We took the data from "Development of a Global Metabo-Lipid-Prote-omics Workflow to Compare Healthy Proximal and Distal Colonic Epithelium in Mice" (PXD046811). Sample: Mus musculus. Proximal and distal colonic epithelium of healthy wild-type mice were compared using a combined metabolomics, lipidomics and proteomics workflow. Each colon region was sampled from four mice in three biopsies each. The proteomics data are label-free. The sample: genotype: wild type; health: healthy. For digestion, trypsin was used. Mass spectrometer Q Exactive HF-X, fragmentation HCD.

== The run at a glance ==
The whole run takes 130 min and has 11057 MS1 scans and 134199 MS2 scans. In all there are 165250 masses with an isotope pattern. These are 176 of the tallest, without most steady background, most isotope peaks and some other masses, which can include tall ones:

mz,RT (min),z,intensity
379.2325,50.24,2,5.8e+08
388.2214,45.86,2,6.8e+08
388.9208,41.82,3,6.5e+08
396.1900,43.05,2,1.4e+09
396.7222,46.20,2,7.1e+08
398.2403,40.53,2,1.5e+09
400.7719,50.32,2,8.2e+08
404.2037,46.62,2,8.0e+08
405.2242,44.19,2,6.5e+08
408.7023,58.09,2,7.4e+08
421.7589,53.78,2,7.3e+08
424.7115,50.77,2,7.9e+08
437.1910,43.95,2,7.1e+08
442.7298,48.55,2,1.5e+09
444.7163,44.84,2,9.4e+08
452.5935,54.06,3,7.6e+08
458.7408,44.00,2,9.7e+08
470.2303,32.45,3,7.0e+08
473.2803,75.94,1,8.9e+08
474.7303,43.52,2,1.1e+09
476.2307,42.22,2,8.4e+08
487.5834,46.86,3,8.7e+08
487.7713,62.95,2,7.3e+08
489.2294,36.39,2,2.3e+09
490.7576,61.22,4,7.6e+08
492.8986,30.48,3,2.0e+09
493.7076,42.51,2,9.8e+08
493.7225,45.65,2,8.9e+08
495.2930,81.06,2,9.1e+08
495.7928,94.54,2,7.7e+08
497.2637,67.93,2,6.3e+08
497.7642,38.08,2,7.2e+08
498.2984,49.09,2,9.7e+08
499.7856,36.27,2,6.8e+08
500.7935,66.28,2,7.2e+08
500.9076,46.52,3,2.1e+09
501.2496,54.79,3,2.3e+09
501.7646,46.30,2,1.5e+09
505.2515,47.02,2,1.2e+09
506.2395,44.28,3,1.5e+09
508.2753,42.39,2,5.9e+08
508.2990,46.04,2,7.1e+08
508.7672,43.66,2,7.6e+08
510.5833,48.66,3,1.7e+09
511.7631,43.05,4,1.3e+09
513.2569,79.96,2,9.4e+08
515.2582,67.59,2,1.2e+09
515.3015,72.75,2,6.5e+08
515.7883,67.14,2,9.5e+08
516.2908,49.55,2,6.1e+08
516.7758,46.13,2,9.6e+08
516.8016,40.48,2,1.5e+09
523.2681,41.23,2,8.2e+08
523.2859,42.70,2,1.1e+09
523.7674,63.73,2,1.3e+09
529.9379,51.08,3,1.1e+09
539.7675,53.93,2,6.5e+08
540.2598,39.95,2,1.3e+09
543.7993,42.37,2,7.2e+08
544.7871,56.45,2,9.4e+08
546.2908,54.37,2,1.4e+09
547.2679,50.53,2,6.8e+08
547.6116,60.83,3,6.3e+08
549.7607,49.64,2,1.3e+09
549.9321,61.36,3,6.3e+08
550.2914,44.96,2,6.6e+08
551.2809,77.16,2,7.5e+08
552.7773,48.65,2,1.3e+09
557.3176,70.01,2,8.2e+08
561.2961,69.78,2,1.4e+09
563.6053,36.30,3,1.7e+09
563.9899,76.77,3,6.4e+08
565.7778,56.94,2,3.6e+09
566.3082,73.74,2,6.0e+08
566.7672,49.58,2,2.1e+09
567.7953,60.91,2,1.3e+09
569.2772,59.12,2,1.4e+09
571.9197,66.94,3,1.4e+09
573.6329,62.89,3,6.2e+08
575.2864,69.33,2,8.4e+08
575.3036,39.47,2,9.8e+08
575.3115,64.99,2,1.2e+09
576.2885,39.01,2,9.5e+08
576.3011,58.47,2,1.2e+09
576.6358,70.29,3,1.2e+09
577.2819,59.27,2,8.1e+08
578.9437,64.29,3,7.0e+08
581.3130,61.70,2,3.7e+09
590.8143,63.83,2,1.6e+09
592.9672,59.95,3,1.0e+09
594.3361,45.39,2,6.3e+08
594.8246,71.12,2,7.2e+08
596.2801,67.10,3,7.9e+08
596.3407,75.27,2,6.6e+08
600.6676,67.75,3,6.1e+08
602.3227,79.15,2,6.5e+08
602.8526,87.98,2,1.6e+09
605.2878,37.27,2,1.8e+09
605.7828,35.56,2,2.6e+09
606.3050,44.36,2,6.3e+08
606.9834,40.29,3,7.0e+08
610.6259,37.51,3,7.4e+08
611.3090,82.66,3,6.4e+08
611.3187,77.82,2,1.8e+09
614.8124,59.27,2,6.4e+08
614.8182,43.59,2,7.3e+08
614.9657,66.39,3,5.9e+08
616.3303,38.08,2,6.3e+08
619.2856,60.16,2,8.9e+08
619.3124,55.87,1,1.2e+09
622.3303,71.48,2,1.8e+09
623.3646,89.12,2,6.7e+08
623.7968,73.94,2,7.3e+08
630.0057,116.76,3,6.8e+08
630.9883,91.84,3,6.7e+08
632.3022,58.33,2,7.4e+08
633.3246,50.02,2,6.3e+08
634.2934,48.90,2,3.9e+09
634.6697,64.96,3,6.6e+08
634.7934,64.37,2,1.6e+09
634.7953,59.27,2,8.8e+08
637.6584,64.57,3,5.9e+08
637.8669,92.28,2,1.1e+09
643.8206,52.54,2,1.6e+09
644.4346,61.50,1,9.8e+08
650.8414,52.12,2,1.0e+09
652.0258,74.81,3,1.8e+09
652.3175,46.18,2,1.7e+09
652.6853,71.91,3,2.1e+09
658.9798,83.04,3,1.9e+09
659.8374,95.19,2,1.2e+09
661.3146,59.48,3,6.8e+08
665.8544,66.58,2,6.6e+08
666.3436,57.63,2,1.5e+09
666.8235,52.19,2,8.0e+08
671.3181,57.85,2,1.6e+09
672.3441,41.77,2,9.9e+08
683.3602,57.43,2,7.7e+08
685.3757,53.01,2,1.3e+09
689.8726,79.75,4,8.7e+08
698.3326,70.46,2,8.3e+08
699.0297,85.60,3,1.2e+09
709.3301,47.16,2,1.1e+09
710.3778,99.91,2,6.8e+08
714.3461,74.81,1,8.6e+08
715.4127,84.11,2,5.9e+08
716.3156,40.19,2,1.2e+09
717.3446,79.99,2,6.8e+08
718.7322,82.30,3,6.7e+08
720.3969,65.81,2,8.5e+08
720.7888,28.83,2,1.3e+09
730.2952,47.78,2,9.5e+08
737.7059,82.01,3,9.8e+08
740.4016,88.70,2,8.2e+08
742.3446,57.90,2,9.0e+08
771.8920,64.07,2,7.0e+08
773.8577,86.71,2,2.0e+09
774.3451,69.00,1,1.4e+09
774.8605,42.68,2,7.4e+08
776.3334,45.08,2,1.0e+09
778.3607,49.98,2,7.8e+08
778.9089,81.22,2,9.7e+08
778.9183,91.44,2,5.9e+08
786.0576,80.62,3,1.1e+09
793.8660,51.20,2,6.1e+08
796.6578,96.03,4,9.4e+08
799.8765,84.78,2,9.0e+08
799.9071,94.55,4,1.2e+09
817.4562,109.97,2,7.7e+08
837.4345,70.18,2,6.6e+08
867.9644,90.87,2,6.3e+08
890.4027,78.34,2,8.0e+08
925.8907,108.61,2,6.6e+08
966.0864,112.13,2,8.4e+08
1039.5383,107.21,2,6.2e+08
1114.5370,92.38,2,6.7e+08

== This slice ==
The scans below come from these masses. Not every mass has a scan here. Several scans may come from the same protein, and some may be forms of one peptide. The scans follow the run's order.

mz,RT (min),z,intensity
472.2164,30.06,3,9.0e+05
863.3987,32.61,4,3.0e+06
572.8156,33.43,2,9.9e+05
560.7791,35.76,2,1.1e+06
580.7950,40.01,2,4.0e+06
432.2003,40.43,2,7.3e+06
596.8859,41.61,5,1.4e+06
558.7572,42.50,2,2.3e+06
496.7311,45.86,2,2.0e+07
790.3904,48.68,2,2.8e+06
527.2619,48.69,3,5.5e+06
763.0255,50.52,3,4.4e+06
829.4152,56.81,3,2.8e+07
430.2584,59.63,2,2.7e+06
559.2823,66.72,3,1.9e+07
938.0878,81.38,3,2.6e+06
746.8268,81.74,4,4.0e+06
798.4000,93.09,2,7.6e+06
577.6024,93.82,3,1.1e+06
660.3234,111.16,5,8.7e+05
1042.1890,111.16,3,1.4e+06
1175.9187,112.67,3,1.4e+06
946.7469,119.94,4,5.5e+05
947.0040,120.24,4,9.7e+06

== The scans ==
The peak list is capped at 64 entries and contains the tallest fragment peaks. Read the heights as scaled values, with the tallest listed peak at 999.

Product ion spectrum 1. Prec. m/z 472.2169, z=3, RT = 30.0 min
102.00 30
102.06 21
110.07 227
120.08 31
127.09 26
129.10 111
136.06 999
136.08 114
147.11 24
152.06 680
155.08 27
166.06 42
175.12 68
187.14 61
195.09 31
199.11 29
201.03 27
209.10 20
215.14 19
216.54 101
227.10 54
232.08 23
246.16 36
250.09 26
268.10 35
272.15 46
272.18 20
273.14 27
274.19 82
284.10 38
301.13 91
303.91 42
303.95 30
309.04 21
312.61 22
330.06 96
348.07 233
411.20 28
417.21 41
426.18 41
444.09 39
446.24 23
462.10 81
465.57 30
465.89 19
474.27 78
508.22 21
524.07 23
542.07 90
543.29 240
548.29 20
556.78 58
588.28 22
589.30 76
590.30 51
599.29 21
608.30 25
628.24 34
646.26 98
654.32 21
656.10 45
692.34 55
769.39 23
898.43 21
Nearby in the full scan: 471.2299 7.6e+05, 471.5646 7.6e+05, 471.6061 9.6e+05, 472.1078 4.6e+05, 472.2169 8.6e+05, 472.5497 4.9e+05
Peak labels: 175.12 = y1 +R; 246.16 = y2 +A; 446.24 = y4 +AE; 543.29 = y5 +P; 272.15 = y5++; 769.39 = y7 +PE; 195.09 = b2 +HG; 426.18 = b5 +SGS; 646.26 = b7 +YG; 654.32 = y6-H2O; 628.24 = b7-H2O; 102.06 = imm. E; 110.07 = imm. H; 136.08 = imm. Y
Top candidate: HGSGSYGPEPAEAR [high]

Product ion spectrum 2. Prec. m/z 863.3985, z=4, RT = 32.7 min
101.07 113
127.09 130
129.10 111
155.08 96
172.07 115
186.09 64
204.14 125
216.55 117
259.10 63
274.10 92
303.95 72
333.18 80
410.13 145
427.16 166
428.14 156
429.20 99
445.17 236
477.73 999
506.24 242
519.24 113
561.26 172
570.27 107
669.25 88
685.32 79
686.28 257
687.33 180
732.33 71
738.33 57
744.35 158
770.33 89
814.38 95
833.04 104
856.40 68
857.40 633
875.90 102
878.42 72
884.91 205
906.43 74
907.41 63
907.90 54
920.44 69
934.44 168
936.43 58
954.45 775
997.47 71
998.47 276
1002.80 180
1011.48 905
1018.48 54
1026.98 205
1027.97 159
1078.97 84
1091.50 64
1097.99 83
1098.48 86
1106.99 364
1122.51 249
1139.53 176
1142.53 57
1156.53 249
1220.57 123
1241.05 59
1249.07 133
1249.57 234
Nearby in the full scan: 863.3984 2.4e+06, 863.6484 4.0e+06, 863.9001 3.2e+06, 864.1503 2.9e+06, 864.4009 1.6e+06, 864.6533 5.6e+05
Peak labels: 204.14 = y2 +GK; 333.18 = y3 +E; 519.24 = y5 +GE; 687.33 = y7 +PA; 744.35 = y8 +G; 857.40 = y9 +P[+15.9949]; 429.20 = y9++; 954.45 = y10 +P; 477.73 = y10++; 1011.48 = y11 +G; 506.24 = y11++; 1139.53 = y12 +Q; 570.27 = y12++; 1002.80 = y33+++; 172.07 = b2 +GN; 259.10 = b3 +S; 445.17 = b5 +GE; 686.28 = b8 +P[+15.9949]GA; 1098.48 = b12; 907.41 = b20++; 1027.97 = b23++ +P[+15.9949]GA; 1106.99 = b25++ +TG; 738.33 = b25+++; 1156.53 = b26++ +V; 1220.57 = b27++ +Q; 1249.07 = b28++ +G; 833.04 = b28+++; 129.10 = y1-H2O; 936.43 = y10-H2O; 1122.51 = y12-NH3; 561.26 = y12-H2O++; 427.16 = b5-H2O; 428.14 = b5-NH3; 669.25 = b8-NH3; 1097.99 = b25-H2O++; 127.09 = int. GP-CO; 155.08 = int. GP; 186.09 = int. QG; 274.10 = int. SGE; 101.07 = imm. Q; 1249.57 = b28++ iso1
Top candidate: GNSGEP[+15.9949]GAP[+15.9949]GNKGDTGAKGEP[+15.9949]GATGVQGPP[+15.9949]GPAGEEGK [low]

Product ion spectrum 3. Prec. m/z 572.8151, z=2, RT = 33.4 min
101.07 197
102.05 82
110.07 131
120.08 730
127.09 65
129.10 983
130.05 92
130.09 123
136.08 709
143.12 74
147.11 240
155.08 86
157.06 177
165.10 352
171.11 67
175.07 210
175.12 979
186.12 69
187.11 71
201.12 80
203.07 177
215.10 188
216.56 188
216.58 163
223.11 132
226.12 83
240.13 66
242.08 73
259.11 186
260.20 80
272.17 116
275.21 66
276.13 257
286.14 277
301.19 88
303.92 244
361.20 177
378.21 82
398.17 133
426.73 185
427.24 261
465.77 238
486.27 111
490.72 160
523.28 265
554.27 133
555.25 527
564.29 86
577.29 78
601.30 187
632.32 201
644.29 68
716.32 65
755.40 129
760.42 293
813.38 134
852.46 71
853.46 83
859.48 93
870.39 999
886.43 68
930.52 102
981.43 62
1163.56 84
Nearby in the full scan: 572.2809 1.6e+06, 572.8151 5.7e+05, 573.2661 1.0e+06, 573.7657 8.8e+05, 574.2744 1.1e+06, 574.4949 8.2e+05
Peak labels: 147.11 = y1 +K; 260.20 = y2 +L; 632.32 = y5 +EEN; 760.42 = y6 +K; 859.48 = y7 +V; 930.52 = y8 +A; 465.77 = y8++; 523.28 = y9++ +D; 215.10 = b2 +VD; 286.14 = b3 +A; 129.10 = y1-H2O; 130.09 = y1-NH3; 187.11 = a2; 564.29 = parent-NH3++; 102.05 = imm. E
Top candidate: VDAVKEENLK [high]

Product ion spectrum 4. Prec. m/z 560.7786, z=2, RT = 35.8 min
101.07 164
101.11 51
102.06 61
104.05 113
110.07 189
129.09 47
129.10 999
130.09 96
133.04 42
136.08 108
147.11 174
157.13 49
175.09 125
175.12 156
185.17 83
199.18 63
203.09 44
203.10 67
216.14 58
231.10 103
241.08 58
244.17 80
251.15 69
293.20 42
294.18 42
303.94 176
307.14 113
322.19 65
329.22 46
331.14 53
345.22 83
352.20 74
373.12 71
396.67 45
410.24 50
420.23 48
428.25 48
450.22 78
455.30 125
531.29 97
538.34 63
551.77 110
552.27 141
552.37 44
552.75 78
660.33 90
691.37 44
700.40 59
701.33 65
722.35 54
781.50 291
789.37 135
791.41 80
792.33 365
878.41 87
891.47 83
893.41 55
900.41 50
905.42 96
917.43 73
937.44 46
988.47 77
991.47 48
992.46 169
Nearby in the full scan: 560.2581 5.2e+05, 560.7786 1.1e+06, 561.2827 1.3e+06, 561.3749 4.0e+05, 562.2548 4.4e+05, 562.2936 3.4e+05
Peak labels: 147.11 = y1 +K; 307.14 = y2 +C[+57.0215]; 420.23 = y3 +I; 792.33 = y6 +PC[+57.0215]D; 396.67 = y6++; 905.42 = y7 +L; 992.46 = y8 +S; 216.14 = b2 +KS; 329.22 = b3 +L; 701.33 = b6 +PC[+57.0215]D; 129.10 = y1-H2O; 130.09 = y1-NH3; 101.11 = a1; 551.77 = parent-H2O++; 552.27 = parent-NH3++; 373.12 = int. PC[+57.0215]D; 133.04 = imm. C(cam)
Top candidate: KSLPC[+57.0215]DIC[+57.0215]K [high]

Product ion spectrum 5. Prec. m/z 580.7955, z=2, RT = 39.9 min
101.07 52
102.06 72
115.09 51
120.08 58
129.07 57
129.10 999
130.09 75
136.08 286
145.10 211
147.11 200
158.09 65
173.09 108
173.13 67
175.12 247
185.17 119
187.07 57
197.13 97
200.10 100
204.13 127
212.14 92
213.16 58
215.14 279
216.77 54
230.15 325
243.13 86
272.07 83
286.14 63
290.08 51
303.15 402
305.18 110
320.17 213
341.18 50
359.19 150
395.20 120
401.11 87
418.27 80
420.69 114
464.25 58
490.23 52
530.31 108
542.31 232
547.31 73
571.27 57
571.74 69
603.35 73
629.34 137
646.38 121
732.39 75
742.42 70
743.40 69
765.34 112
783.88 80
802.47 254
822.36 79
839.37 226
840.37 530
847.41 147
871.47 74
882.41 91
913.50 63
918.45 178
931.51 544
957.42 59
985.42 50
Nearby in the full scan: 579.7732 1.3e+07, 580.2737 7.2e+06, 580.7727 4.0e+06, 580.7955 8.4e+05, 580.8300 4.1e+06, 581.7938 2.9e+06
Peak labels: 147.11 = y1 +K; 603.35 = y5; 732.39 = y6 +E; 847.41 = y7 +D; 918.45 = y8 +A; 243.13 = b2 +EL; 129.10 = y1-H2O; 130.09 = y1-NH3; 102.06 = a1; 215.14 = a2; 101.07 = imm. Q
Top candidate: ELADENQTLK [fairly high]
Probable second peptide in the scan: TKEGVVEITGK, 2+, precursor 580.83. Ions: 204.13 = y2; 230.15 = b2; 305.18 = y3; 359.19 = b3; 418.27 = y4; 547.31 = y5; 646.38 = y6; 743.40 = b7; 802.47 = y8; 931.51 = y9

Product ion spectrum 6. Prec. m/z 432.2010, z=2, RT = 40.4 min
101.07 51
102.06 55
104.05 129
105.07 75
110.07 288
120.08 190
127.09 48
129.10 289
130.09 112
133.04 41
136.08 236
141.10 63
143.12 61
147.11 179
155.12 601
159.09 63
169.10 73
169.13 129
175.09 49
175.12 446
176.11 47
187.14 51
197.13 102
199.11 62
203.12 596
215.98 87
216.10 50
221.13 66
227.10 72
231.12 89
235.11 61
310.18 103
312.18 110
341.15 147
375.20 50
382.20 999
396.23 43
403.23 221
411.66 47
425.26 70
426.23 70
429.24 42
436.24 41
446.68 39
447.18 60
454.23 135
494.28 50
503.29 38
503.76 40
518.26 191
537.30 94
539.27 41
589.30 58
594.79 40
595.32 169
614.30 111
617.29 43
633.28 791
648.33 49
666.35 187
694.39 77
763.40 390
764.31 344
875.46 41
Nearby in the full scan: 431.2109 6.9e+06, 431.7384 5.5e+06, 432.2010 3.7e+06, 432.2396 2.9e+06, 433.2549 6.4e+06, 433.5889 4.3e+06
Peak labels: 175.12 = y1 +R; 403.23 = y3 +LD; 518.26 = y4 +D; 633.28 = y5 +D; 231.12 = b2 +VM; 203.12 = a2; 104.05 = imm. M
Top candidate: VMDDLDR [high]

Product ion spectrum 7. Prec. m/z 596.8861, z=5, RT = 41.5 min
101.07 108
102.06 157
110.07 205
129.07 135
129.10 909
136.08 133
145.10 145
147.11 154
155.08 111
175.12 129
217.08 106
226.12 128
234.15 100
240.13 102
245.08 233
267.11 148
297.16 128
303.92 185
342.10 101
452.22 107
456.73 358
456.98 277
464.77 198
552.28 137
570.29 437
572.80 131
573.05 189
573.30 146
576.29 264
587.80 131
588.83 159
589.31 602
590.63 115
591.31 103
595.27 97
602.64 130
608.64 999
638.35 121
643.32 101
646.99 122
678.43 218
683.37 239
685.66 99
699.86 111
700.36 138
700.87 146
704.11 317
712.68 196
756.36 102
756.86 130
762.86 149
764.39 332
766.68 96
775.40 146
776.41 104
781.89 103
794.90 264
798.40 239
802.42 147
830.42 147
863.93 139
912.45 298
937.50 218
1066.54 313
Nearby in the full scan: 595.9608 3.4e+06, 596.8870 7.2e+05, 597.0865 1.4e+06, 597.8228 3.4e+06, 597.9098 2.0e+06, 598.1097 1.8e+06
Peak labels: 147.11 = y1 +K; 595.27 = y11++; 764.39 = y14++ +PLK; 863.93 = y17++ +GAA; 576.29 = y17+++; 912.45 = y18++ +P; 608.64 = y18+++; 646.99 = y19+++ +D; 766.68 = y22+++ +DED; 570.29 = b5; 683.37 = b6 +L; 798.40 = b7 +D; 129.10 = y1-H2O; 226.12 = b4-H2O++; 552.28 = b5-H2O; 240.13 = int. AAP; 297.16 = int. PGAA; 101.07 = imm. Q; 102.06 = imm. E; 110.07 = imm. H
Top candidate: KPDQTLDEDDPGAAPLKGSGTHMNDKDK [fairly high]

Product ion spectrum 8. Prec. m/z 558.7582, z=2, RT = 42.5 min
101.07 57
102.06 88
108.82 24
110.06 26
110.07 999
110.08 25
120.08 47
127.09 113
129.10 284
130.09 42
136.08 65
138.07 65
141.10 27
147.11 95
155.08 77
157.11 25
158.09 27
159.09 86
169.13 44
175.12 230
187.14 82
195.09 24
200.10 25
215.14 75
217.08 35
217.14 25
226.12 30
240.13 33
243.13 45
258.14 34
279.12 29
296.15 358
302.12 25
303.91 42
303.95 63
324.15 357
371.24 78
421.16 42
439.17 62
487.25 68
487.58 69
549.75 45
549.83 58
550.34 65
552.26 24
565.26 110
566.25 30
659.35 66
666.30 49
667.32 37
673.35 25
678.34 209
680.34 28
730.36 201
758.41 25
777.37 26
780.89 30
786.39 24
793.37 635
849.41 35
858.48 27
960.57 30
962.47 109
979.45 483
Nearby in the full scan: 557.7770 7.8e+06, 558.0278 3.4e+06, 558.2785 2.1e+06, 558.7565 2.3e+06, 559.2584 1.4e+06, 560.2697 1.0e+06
Peak labels: 175.12 = y1 +R; 565.26 = y5; 678.34 = y6 +I; 793.37 = y7 +D; 979.45 = y8 +W; 324.15 = b2 +HW; 439.17 = b3 +D; 157.11 = y1-H2O; 158.09 = y1-NH3; 421.16 = b3-H2O; 296.15 = a2; 549.75 = parent-H2O++; 217.08 = int. SE; 302.12 = int. WD; 102.06 = imm. E; 110.07 = imm. H; 159.09 = imm. W
Top candidate: HWDISSSER [high]

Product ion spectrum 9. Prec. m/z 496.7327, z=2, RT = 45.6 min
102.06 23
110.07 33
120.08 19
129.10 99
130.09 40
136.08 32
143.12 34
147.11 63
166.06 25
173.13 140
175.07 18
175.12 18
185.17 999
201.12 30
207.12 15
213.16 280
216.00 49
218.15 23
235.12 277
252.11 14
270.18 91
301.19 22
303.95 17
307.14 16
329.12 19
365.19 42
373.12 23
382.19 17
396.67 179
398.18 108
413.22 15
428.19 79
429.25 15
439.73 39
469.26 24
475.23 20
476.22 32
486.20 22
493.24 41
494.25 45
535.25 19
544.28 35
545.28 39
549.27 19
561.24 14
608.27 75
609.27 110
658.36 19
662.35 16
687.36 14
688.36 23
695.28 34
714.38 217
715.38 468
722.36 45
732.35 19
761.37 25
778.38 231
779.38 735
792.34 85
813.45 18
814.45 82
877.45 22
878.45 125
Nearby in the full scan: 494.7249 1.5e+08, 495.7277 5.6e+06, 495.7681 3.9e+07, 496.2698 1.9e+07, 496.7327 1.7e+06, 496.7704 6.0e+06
Compared with scan 4, the neutral mass is about 128.09 Da lighter. Recurring here: scan 4's y1, y2, y6 and y6++. Moved by the same mass: that scan's b3 to 201.12 (b2 here).
Peak labels: 147.11 = y1 +K; 307.14 = y2 +C[+57.0215]; 535.25 = y4 +DI; 695.28 = y5 +C[+57.0215]; 792.34 = y6 +P; 396.67 = y6++; 201.12 = b2 +SL; 129.10 = y1-H2O; 130.09 = y1-NH3; 173.13 = a2; 270.18 = a3
Top candidate: SLPC[+57.0215]DIC[+57.0215]K [fairly high]

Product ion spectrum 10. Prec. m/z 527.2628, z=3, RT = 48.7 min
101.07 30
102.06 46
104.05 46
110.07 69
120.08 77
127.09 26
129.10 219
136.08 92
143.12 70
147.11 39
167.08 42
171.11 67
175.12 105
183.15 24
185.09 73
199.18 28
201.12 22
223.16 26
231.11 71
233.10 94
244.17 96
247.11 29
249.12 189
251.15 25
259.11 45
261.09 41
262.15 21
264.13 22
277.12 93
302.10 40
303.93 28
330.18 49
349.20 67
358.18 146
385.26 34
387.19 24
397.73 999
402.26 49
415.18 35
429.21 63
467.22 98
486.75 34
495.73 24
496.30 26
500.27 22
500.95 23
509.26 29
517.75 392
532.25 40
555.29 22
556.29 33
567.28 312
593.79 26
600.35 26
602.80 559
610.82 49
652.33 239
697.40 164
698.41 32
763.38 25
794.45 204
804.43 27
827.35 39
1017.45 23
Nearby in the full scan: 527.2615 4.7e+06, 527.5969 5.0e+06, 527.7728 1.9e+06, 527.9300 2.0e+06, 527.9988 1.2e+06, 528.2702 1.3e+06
Peak labels: 175.12 = y1 +R; 402.26 = y3 +RA; 467.22 = y8++; 517.75 = y9++ +T; 567.28 = y10++ +V; 602.80 = y11++ +A; 652.33 = y12++ +V; 277.12 = b2 +EF; 1017.45 = y9-NH3; 593.79 = y11-H2O++; 259.11 = b2-H2O; 358.18 = b3-H2O; 429.21 = b4-H2O; 102.06 = a1; 249.12 = a2; 143.12 = int. VA-CO; 171.11 = int. VA; 201.12 = int. VT; 120.08 = imm. F
Top candidate: EFVAVTGTEEDRAR [high]
Probable second peptide in the scan: EMPPTNPIR, 2+, precursor 527.77. Ions: 261.09 = b2; 385.26 = y3; 600.35 = y5; 697.40 = y6; 794.45 = y7

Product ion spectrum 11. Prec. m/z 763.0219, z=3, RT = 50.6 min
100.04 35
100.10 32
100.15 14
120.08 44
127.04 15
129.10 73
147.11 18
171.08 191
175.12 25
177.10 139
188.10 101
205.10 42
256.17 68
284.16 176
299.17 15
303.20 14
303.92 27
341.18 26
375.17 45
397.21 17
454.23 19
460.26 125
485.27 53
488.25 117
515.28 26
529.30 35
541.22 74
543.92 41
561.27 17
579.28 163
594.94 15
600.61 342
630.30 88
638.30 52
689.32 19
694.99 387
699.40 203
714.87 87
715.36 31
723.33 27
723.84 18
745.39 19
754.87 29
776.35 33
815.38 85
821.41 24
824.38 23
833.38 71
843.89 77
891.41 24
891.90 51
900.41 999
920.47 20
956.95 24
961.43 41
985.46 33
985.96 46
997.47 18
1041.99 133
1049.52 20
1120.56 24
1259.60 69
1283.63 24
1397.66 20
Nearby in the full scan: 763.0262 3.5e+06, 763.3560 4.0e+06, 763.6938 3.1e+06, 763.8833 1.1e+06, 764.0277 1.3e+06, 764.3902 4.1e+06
Peak labels: 175.12 = y1 +R; 776.35 = y8; 833.38 = y9 +G; 961.43 = y10 +Q; 1259.60 = y13 +P[+15.9949]GK; 630.30 = y13++; 723.33 = y15++ +GE; 815.38 = y17++ +PS; 843.89 = y18++ +G; 900.41 = y19++ +P[+15.9949]; 956.95 = y20++ +L; 985.46 = y21++ +G; 1041.99 = y22++ +P[+15.9949]; 694.99 = y22+++; 205.10 = b2 +GF; 375.17 = b4 +P[+15.9949]G; 488.25 = b5 +L; 891.41 = y19-H2O++; 891.90 = y19-NH3++; 177.10 = a2; 460.26 = a5; 171.08 = int. P[+15.9949]G; 284.16 = int. P[+15.9949]GL; 299.17 = int. P[+15.9949]GK; 341.18 = int. GLP[+15.9949]G; 397.21 = int. P[+15.9949]GLP[+15.9949]; 454.23 = int. P[+15.9949]GLP[+15.9949]G; 541.22 = int. P[+15.9949]GPSGE; 120.08 = imm. F; 985.96 = y21++ iso1
Top candidate: GFP[+15.9949]GLP[+15.9949]GPSGEP[+15.9949]GKQGPSGSSGER [medium]

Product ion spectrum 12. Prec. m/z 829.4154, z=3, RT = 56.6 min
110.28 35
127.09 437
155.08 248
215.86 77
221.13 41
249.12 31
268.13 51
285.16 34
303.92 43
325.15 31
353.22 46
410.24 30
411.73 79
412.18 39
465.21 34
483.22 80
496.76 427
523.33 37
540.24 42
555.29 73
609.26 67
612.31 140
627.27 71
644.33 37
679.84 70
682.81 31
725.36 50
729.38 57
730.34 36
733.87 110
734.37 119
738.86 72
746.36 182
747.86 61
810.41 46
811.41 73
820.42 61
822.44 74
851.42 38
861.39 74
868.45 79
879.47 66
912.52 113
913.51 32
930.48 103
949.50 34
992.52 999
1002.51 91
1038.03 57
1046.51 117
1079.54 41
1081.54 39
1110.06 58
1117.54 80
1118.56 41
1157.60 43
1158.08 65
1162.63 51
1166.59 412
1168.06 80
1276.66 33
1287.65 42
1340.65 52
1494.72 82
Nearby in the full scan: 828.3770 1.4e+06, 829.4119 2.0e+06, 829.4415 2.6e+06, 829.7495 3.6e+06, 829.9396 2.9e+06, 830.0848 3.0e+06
Peak labels: 555.29 = y5; 612.31 = y6 +G; 822.44 = y8 +PI; 411.73 = y8++; 879.47 = y9 +G; 992.52 = y10 +P[+15.9949]; 496.76 = y10++; 1162.63 = y12 +GL; 1276.66 = y13 +N; 930.48 = y19++; 1002.51 = y21++ +GS; 1038.03 = y22++ +A; 1081.54 = y23++ +S; 1110.06 = y24++ +G; 1166.59 = y25++ +P[+15.9949]; 810.41 = y26+++ +P; 155.08 = b2 +GP; 268.13 = b3 +P[+15.9949]; 325.15 = b4 +G; 412.18 = b5 +S; 483.22 = b6 +A; 540.24 = b7 +G; 627.27 = b8 +S; 1494.72 = b17; 747.86 = b17++; 1079.54 = b24++; 1158.08 = y25-NH3++; 465.21 = b6-H2O; 609.26 = b8-H2O; 682.81 = b16-NH3++; 738.86 = b17-H2O++; 127.09 = a2; 285.16 = int. GLN
Top candidate: GPP[+15.9949]GSAGSP[+15.9949]GKDGLNGLP[+15.9949]GPIGP[+15.9949]P[+15.9949]GPR [very low] / GPP[+15.9949]GSAGSP[+15.9949]GKDGLNGLP[+15.9949]GPIGPP[+15.9949]GP[+15.9949]R [very low]

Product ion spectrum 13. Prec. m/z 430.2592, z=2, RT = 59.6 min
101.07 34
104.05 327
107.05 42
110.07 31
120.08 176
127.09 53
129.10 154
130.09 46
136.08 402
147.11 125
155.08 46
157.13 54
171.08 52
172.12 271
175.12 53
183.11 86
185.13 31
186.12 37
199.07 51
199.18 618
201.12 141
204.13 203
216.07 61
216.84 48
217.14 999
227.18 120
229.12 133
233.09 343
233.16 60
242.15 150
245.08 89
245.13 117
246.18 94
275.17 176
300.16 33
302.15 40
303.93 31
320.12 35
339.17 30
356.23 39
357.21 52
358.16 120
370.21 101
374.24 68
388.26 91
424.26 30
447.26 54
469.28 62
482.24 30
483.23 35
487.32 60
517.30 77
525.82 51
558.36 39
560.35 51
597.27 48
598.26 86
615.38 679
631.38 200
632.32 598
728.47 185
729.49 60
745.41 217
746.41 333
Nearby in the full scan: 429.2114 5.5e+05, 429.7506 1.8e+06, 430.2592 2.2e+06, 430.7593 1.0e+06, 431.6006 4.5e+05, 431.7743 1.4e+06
Peak labels: 147.11 = y1 +K; 246.18 = y2 +V; 374.24 = y3 +Q; 487.32 = y4 +I; 558.36 = y5 +A; 615.38 = y6 +G; 728.47 = y7 +L; 245.13 = b2 +ML; 302.15 = b3 +G; 129.10 = y1-H2O; 130.09 = y1-NH3; 356.23 = y3-H2O; 357.21 = y3-NH3; 217.14 = a2; 242.15 = int. LGA; 370.21 = int. GAIQ; 101.07 = imm. Q; 104.05 = imm. M
Top candidate: MLGAIQVK [high]

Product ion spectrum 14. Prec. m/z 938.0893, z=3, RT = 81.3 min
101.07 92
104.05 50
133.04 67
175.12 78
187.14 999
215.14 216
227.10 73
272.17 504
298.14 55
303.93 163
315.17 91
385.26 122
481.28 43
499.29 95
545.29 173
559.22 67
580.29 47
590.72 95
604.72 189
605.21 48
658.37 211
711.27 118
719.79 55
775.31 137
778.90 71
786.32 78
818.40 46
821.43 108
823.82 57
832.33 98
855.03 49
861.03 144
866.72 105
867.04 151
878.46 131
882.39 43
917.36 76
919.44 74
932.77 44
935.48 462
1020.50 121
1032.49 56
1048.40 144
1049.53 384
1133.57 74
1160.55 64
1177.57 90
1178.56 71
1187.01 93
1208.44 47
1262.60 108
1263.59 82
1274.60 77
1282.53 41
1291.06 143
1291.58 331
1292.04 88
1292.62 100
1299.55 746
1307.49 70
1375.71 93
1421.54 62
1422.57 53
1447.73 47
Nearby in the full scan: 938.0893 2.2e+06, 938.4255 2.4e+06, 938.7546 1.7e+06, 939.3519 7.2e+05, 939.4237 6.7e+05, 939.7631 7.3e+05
Peak labels: 175.12 = y1 +R; 272.17 = y2 +P; 385.26 = y3 +I; 545.29 = y4 +C[+57.0215]; 658.37 = y5 +L; 821.43 = y6 +Y; 878.46 = y7 +G; 935.48 = y8 +G; 1049.53 = y9 +N; 1177.57 = y10 +Q; 1299.55 = y22++; 215.14 = b2 +TI; 1422.57 = b12; 882.39 = b15++ +VNQ; 1032.49 = y9-NH3; 1160.55 = y10-NH3; 1274.60 = y11-NH3; 1291.06 = y22-NH3++; 187.14 = a2; 227.10 = int. PE; 298.14 = int. PEA; 101.07 = imm. Q; 104.05 = imm. M; 133.04 = imm. C(cam)
Top candidate: TIPEAC[+57.0215]RGDMMC[+57.0215]VNQNGGYLC[+57.0215]IPR [high]

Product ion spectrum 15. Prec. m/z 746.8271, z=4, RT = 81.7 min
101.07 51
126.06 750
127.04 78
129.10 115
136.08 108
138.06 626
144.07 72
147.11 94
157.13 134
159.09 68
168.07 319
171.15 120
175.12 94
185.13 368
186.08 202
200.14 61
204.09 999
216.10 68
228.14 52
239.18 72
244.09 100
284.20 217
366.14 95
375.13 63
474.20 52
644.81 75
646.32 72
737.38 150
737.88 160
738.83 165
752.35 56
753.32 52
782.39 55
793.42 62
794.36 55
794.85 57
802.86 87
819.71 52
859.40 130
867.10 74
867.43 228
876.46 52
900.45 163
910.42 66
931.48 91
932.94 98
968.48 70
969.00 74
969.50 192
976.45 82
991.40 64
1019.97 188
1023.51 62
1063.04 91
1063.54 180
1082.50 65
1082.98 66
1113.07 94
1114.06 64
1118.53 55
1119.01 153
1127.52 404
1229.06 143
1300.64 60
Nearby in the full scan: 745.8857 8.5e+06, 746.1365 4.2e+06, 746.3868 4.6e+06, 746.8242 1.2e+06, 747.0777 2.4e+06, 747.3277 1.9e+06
Peak labels: 175.12 = y1 +R; 738.83 = y12++; 802.86 = y13++ +Q; 859.40 = y14++ +I; 932.94 = y15++ +F; 976.45 = y16++ +S; 1019.97 = y17++ +S; 216.10 = b2 +TN; 138.06 = ox HexNAc fragment; 144.07 = ox HexNAc fragment; 168.07 = ox HexNAc-2H2O; 186.08 = ox HexNAc-H2O; 204.09 = ox HexNAc; 366.14 = ox HexHexNAc; 819.71 = Y1+++; 1127.52 = Y0++; 1229.06 = Y1++; 101.07 = imm. Q
Top candidate: TN[+730.2644]SSFIQGFVDHVKEDC[+57.0215]DR [fairly high]

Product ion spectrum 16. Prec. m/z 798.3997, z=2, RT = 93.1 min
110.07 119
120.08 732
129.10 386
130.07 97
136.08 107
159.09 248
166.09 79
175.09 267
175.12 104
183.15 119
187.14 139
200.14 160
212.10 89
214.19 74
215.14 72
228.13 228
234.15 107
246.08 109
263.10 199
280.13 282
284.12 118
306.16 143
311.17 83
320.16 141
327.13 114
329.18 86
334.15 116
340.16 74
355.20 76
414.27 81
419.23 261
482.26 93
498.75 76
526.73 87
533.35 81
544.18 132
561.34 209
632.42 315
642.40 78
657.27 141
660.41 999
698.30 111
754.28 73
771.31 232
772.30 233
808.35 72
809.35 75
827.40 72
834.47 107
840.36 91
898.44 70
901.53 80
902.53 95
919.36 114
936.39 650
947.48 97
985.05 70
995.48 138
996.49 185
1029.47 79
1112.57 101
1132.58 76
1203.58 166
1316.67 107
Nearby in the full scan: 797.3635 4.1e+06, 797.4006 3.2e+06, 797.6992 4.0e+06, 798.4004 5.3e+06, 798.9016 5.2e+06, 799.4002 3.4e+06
Peak labels: 166.09 = y1 +F; 280.13 = y2 +N; 936.39 = y8; 414.27 = b4; 561.34 = b5 +F; 660.41 = b6 +V; 1203.58 = b11; 1316.67 = b12 +L; 263.10 = y2-NH3; 919.36 = y8-NH3; 642.40 = b6-H2O; 214.19 = a2; 533.35 = a5; 632.42 = a6; 311.17 = int. VPN; 320.16 = int. TAF; 327.13 = int. PND; 419.23 = int. TAFV; 544.18 = int. PNDGC[+57.0215]; 657.27 = int. PNDGC[+57.0215]L; 120.08 = imm. F
Top candidate: KITAFVPNDGC[+57.0215]LNF [fairly high]

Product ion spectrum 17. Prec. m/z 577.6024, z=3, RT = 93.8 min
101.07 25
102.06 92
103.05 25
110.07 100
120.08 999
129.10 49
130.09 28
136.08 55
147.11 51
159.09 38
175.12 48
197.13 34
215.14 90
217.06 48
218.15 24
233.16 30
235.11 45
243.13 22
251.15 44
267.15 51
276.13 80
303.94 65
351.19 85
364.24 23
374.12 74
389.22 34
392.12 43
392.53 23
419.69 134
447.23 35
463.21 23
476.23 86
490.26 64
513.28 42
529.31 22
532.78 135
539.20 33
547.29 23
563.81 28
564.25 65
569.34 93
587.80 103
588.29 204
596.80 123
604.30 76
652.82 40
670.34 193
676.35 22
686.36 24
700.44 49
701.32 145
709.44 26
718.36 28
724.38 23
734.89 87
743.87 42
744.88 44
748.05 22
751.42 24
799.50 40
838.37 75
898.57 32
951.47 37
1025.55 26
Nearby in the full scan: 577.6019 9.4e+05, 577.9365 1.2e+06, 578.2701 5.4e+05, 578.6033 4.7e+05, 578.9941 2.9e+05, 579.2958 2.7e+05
Peak labels: 175.12 = y1 +R; 463.21 = y3 +C[+57.0215]Q; 564.25 = y4 +T; 701.32 = y5 +H; 838.37 = y6 +H; 419.69 = y6++; 951.47 = y7 +L; 476.23 = y7++; 532.78 = y8++ +I; 596.80 = y9++ +Q; 670.34 = y10++ +F; 447.23 = y10+++; 743.87 = y11++ +F; 392.12 = b3 +C[+39.9949]TF; 539.20 = b4 +F; 587.80 = y9-H2O++; 588.29 = y9-NH3++; 374.12 = b3-H2O; 217.06 = a2; 251.15 = int. LH; 276.13 = int. FQ; 364.24 = int. ILH; 389.22 = int. FQI; 101.07 = imm. Q; 110.07 = imm. H; 120.08 = imm. F
Top candidate: C[+39.9949]TFFQILHHTC[+57.0215]QR [medium]

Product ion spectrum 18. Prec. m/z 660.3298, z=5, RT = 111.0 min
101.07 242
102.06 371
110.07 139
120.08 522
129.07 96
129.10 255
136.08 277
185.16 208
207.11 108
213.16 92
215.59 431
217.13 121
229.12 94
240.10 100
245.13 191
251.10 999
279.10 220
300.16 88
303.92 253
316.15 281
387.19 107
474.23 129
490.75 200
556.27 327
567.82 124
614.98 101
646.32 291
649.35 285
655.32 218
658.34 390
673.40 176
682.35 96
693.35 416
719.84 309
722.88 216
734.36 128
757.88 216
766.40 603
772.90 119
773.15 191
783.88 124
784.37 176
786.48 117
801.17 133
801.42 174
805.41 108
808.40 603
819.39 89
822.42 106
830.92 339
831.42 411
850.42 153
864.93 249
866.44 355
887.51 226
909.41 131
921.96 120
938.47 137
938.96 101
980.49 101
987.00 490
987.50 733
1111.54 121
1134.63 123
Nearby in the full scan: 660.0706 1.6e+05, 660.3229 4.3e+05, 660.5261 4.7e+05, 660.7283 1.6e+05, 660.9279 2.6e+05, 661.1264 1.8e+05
Peak labels: 673.40 = y5; 786.48 = y6 +L; 1134.63 = y9 +NSF; 567.82 = y9++; 649.35 = y10++ +Y; 722.88 = y11++ +F; 766.40 = y12++ +S; 830.92 = y13++ +E; 866.44 = y14++ +A; 980.49 = b9; 490.75 = b9++; 1111.54 = b10 +M; 556.27 = b10++; 655.32 = b12++ +PT; 719.84 = b13++ +E; 783.88 = b14++ +Q; 819.39 = b15++ +A; 129.10 = y1-H2O; 757.88 = y12-NH3++; 822.42 = y13-NH3++; 921.96 = y15-NH3++; 646.32 = b12-H2O++; 101.07 = imm. Q; 102.06 = imm. E; 110.07 = imm. H; 120.08 = imm. F; 136.08 = imm. Y; 784.37 = b14++ iso1; 831.42 = y13++ iso1
Top candidate: GNKPDFHLAMPTEQAESFYNSFLEQLRK [fairly high]

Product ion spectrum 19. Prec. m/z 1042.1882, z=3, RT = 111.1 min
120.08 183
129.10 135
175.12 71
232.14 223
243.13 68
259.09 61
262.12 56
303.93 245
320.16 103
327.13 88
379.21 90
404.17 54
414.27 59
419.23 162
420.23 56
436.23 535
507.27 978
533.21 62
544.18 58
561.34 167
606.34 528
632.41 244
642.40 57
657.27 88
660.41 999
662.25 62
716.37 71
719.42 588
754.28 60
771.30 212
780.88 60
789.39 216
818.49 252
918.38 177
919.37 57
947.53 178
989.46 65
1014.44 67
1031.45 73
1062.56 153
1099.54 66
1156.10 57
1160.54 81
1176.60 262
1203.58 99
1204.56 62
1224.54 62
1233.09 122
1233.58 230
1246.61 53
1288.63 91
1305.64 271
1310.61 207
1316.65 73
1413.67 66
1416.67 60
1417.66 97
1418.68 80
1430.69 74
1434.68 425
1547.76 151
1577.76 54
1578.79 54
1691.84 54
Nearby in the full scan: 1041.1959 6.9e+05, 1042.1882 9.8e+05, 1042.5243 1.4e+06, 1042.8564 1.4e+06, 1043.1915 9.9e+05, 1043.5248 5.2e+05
Compared with scan 16, this peptide measures about 1528.76 Da heavier. Shared peaks include that scan's b4, b5, b6, b11 and b12.
Peak labels: 175.12 = y1 +R; 232.14 = y2 +G; 379.21 = y3 +F; 436.23 = y4 +G; 507.27 = y5 +A; 606.34 = y6 +V; 719.42 = y7 +L; 818.49 = y8 +V; 947.53 = y9 +E; 1062.56 = y10 +D; 1176.60 = y11 +N; 1305.64 = y12 +E; 1434.68 = y13 +E; 1547.76 = y14 +I; 1233.09 = y22++; 414.27 = b4; 561.34 = b5 +F; 660.41 = b6 +V; 1203.58 = b11; 1316.65 = b12 +L; 1577.76 = b14 +NF; 789.39 = b14++; 1288.63 = y12-NH3; 1416.67 = y13-H2O; 1417.66 = y13-NH3; 642.40 = b6-H2O; 1413.67 = b13-NH3; 780.88 = b14-NH3++; 632.41 = a6; 243.13 = int. IE; 259.09 = int. EE; 262.12 = int. NF; 320.16 = int. TAF; 327.13 = int. PND; 419.23 = int. TAFV; 544.18 = int. PNDGC[+57.0215]; 657.27 = int. PNDGC[+57.0215]L; 120.08 = imm. F; 1233.58 = y22++ iso1
Top candidate: KITAFVPNDGC[+57.0215]LNFIEENDEVLVAGFGR [high]

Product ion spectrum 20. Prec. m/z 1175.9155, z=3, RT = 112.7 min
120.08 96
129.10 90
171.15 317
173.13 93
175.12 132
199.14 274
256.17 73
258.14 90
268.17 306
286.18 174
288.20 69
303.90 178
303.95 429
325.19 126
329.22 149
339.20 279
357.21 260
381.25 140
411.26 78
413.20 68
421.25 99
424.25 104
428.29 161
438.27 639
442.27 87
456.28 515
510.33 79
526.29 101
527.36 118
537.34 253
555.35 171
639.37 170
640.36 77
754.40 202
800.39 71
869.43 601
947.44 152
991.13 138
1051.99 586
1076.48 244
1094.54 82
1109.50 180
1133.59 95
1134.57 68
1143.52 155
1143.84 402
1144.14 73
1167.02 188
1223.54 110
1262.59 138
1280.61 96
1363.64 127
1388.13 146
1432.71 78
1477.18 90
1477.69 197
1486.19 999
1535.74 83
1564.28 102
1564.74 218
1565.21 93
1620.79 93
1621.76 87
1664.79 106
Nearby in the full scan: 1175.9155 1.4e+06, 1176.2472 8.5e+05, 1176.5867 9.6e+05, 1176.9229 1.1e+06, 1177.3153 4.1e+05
Peak labels: 175.12 = y1 +R; 288.20 = y2 +L; 640.36 = y6; 800.39 = y7 +C[+57.0215]; 947.44 = y8 +F; 1076.48 = y9 +E; 1262.59 = y11 +SV; 1363.64 = y12 +T; 1620.79 = y15 +GSL; 1051.99 = y20++; 1109.50 = y21++ +D; 1167.02 = y22++ +D; 1223.54 = y23++ +L; 1388.13 = y26++ +SEL; 1486.19 = y28++ +PV; 1535.74 = y29++ +V; 199.14 = b2 +VV; 286.18 = b3 +S; 456.28 = b5 +IG; 555.35 = b6 +V; 1477.18 = y28-H2O++; 1477.69 = y28-NH3++; 268.17 = b3-H2O; 381.25 = b4-H2O; 438.27 = b5-H2O; 537.34 = b6-H2O; 171.15 = a2; 428.29 = a5; 527.36 = a6; 258.14 = int. SIG; 357.21 = int. VSIG; 413.20 = int. PVSE; 639.37 = int. PVSELL; 120.08 = imm. F
Top candidate: VVSIGVPVSELLDDPC[+57.0215]GPAGSLTSVEFC[+57.0215]GGTHLR [high]

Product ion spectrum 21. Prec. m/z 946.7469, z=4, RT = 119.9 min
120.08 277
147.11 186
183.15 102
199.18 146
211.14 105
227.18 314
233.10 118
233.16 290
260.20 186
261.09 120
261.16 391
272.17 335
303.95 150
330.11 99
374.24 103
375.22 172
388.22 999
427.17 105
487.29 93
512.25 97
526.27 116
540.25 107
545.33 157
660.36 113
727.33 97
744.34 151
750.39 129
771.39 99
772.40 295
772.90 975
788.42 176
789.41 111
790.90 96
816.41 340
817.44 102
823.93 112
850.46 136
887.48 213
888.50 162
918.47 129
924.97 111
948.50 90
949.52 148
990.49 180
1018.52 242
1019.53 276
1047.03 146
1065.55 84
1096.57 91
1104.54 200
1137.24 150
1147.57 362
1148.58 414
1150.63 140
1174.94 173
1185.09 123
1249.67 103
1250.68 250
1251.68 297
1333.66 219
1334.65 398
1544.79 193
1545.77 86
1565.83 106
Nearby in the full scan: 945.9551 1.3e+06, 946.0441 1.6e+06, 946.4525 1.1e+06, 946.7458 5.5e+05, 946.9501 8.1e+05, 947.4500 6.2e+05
Peak labels: 147.11 = y1 +K; 260.20 = y2 +L; 750.39 = y13++; 823.93 = y14++ +F; 924.97 = y16++ +TT; 990.49 = y17++ +M; 1047.03 = y18++ +L; 1096.57 = y19++ +V; 1137.24 = y31+++; 1174.94 = y32+++ +I; 261.16 = b2 +LF; 374.24 = b3 +I; 233.16 = a2; 120.08 = imm. F
Top candidate: LFIVDARPAMAATSFVLMTTFPNKELADENQTLK isolated at M+1 [fairly high]

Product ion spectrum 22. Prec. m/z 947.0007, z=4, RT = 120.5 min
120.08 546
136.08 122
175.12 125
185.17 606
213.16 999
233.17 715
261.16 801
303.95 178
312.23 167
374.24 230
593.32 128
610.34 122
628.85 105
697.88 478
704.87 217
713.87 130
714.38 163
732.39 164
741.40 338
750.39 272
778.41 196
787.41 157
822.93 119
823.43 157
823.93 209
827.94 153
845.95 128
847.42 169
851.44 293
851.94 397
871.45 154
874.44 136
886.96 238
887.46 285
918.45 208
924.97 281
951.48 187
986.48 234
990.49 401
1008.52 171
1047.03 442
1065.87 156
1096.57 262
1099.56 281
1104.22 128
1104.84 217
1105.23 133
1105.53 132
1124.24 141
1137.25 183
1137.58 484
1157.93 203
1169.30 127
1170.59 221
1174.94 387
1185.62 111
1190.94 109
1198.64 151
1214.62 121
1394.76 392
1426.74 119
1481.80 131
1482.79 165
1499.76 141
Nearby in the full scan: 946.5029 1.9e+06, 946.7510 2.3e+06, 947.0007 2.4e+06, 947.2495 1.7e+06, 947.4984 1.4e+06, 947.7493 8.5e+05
Peak labels: 732.39 = y6; 847.42 = y7 +D; 918.45 = y8 +A; 1499.76 = y13; 750.39 = y13++; 823.93 = y14++ +F; 874.44 = y15++ +T; 924.97 = y16++ +T; 990.49 = y17++ +M; 1047.03 = y18++ +L; 1096.57 = y19++ +V; 1065.87 = y29+++; 1104.22 = y30+++ +D; 1137.25 = y31+++ +V; 1174.94 = y32+++ +I; 261.16 = b2 +LF; 374.24 = b3 +I; 1185.62 = b11; 593.32 = b11++; 628.85 = b12++ +A; 845.95 = b16++; 714.38 = y6-H2O; 741.40 = y13-H2O++; 1426.74 = b14-H2O; 713.87 = b14-H2O++; 787.41 = b15-H2O++; 233.17 = a2; 185.17 = int. IV-CO; 213.16 = int. IV; 120.08 = imm. F; 1137.58 = y31+++ iso1
Top candidate: LFIVDARPAMAATSFVLMTTFPNKELADENQTLK isolated at M+2 [fairly high]

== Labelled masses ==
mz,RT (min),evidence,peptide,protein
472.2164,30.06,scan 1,HGSGSYGPEPAEAR,Baiap2l2
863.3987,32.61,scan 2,GNSGEP[+15.9949]GAP[+15.9949]GNKGDTGAKGEP[+15.9949]GATGVQGPP[+15.9949]GPAGEEGK (only a guess),"Col1a1, if the peptide is right"
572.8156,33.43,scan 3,VDAVKEENLK,Scoc
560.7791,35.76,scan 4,KSLPC[+57.0215]DIC[+57.0215]K,Psap
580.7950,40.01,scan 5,ELADENQTLK,Nsfl1c
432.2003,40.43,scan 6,VMDDLDR,Aars1
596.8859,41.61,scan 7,KPDQTLDEDDPGAAPLKGSGTHMNDKDK,Bsg
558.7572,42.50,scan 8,HWDISSSER,Dus3l
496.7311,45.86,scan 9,SLPC[+57.0215]DIC[+57.0215]K,Psap
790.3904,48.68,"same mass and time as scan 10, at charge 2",EFVAVTGTEEDRAR,Nsfl1c
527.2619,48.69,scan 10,EFVAVTGTEEDRAR,Nsfl1c
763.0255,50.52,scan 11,GFP[+15.9949]GLP[+15.9949]GPSGEP[+15.9949]GKQGPSGSSGER (uncertain),"Col1a1, if the peptide is right"
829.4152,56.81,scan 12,GPP[+15.9949]GSAGSP[+15.9949]GKDGLNGLP[+15.9949]GPIGP[+15.9949]P[+15.9949]GPR (only a guess),"Col1a1, if the peptide is right"
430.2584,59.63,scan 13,MLGAIQVK,Stxbp6
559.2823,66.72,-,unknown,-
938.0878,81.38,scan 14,TIPEAC[+57.0215]RGDMMC[+57.0215]VNQNGGYLC[+57.0215]IPR,Fbln5
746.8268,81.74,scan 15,TN[+730.2644]SSFIQGFVDHVKEDC[+57.0215]DR,Psap
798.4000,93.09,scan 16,KITAFVPNDGC[+57.0215]LNF,Rps23
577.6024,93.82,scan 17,C[+39.9949]TFFQILHHTC[+57.0215]QR (uncertain),"Stxbp6, if the peptide is right"
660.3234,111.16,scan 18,GNKPDFHLAMPTEQAESFYNSFLEQLRK,Dtd1
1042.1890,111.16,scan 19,KITAFVPNDGC[+57.0215]LNFIEENDEVLVAGFGR,Rps23
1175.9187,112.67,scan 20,VVSIGVPVSELLDDPC[+57.0215]GPAGSLTSVEFC[+57.0215]GGTHLR,Aars1
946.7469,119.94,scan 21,LFIVDARPAMAATSFVLMTTFPNKELADENQTLK isolated at M+1,Nsfl1c
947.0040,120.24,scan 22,LFIVDARPAMAATSFVLMTTFPNKELADENQTLK isolated at M+2,Nsfl1c

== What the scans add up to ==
- Scans 4, 9 and 15: 3 peptides of Prosaposin (Psap, Q61207). These scans cover residues 59-67 and 213-231 of its 557 residues.
- Scans 5, 10, 21 and 22: 3 peptides of NSFL1 cofactor p47 (Nsfl1c, Q9CZ44). These scans cover residues 11-24 and 323-356 of its 370 residues.
- Scans 6 and 20: 2 peptides of Alanine--tRNA ligase, cytoplasmic (Aars1, Q8BGQ7). These scans cover residues 696-729 and 825-831 of its 968 residues.
- Scans 16 and 19: 2 peptides of Small ribosomal subunit protein uS12 (Rps23, P62267). These scans cover residues 80-107 of its 143 residues.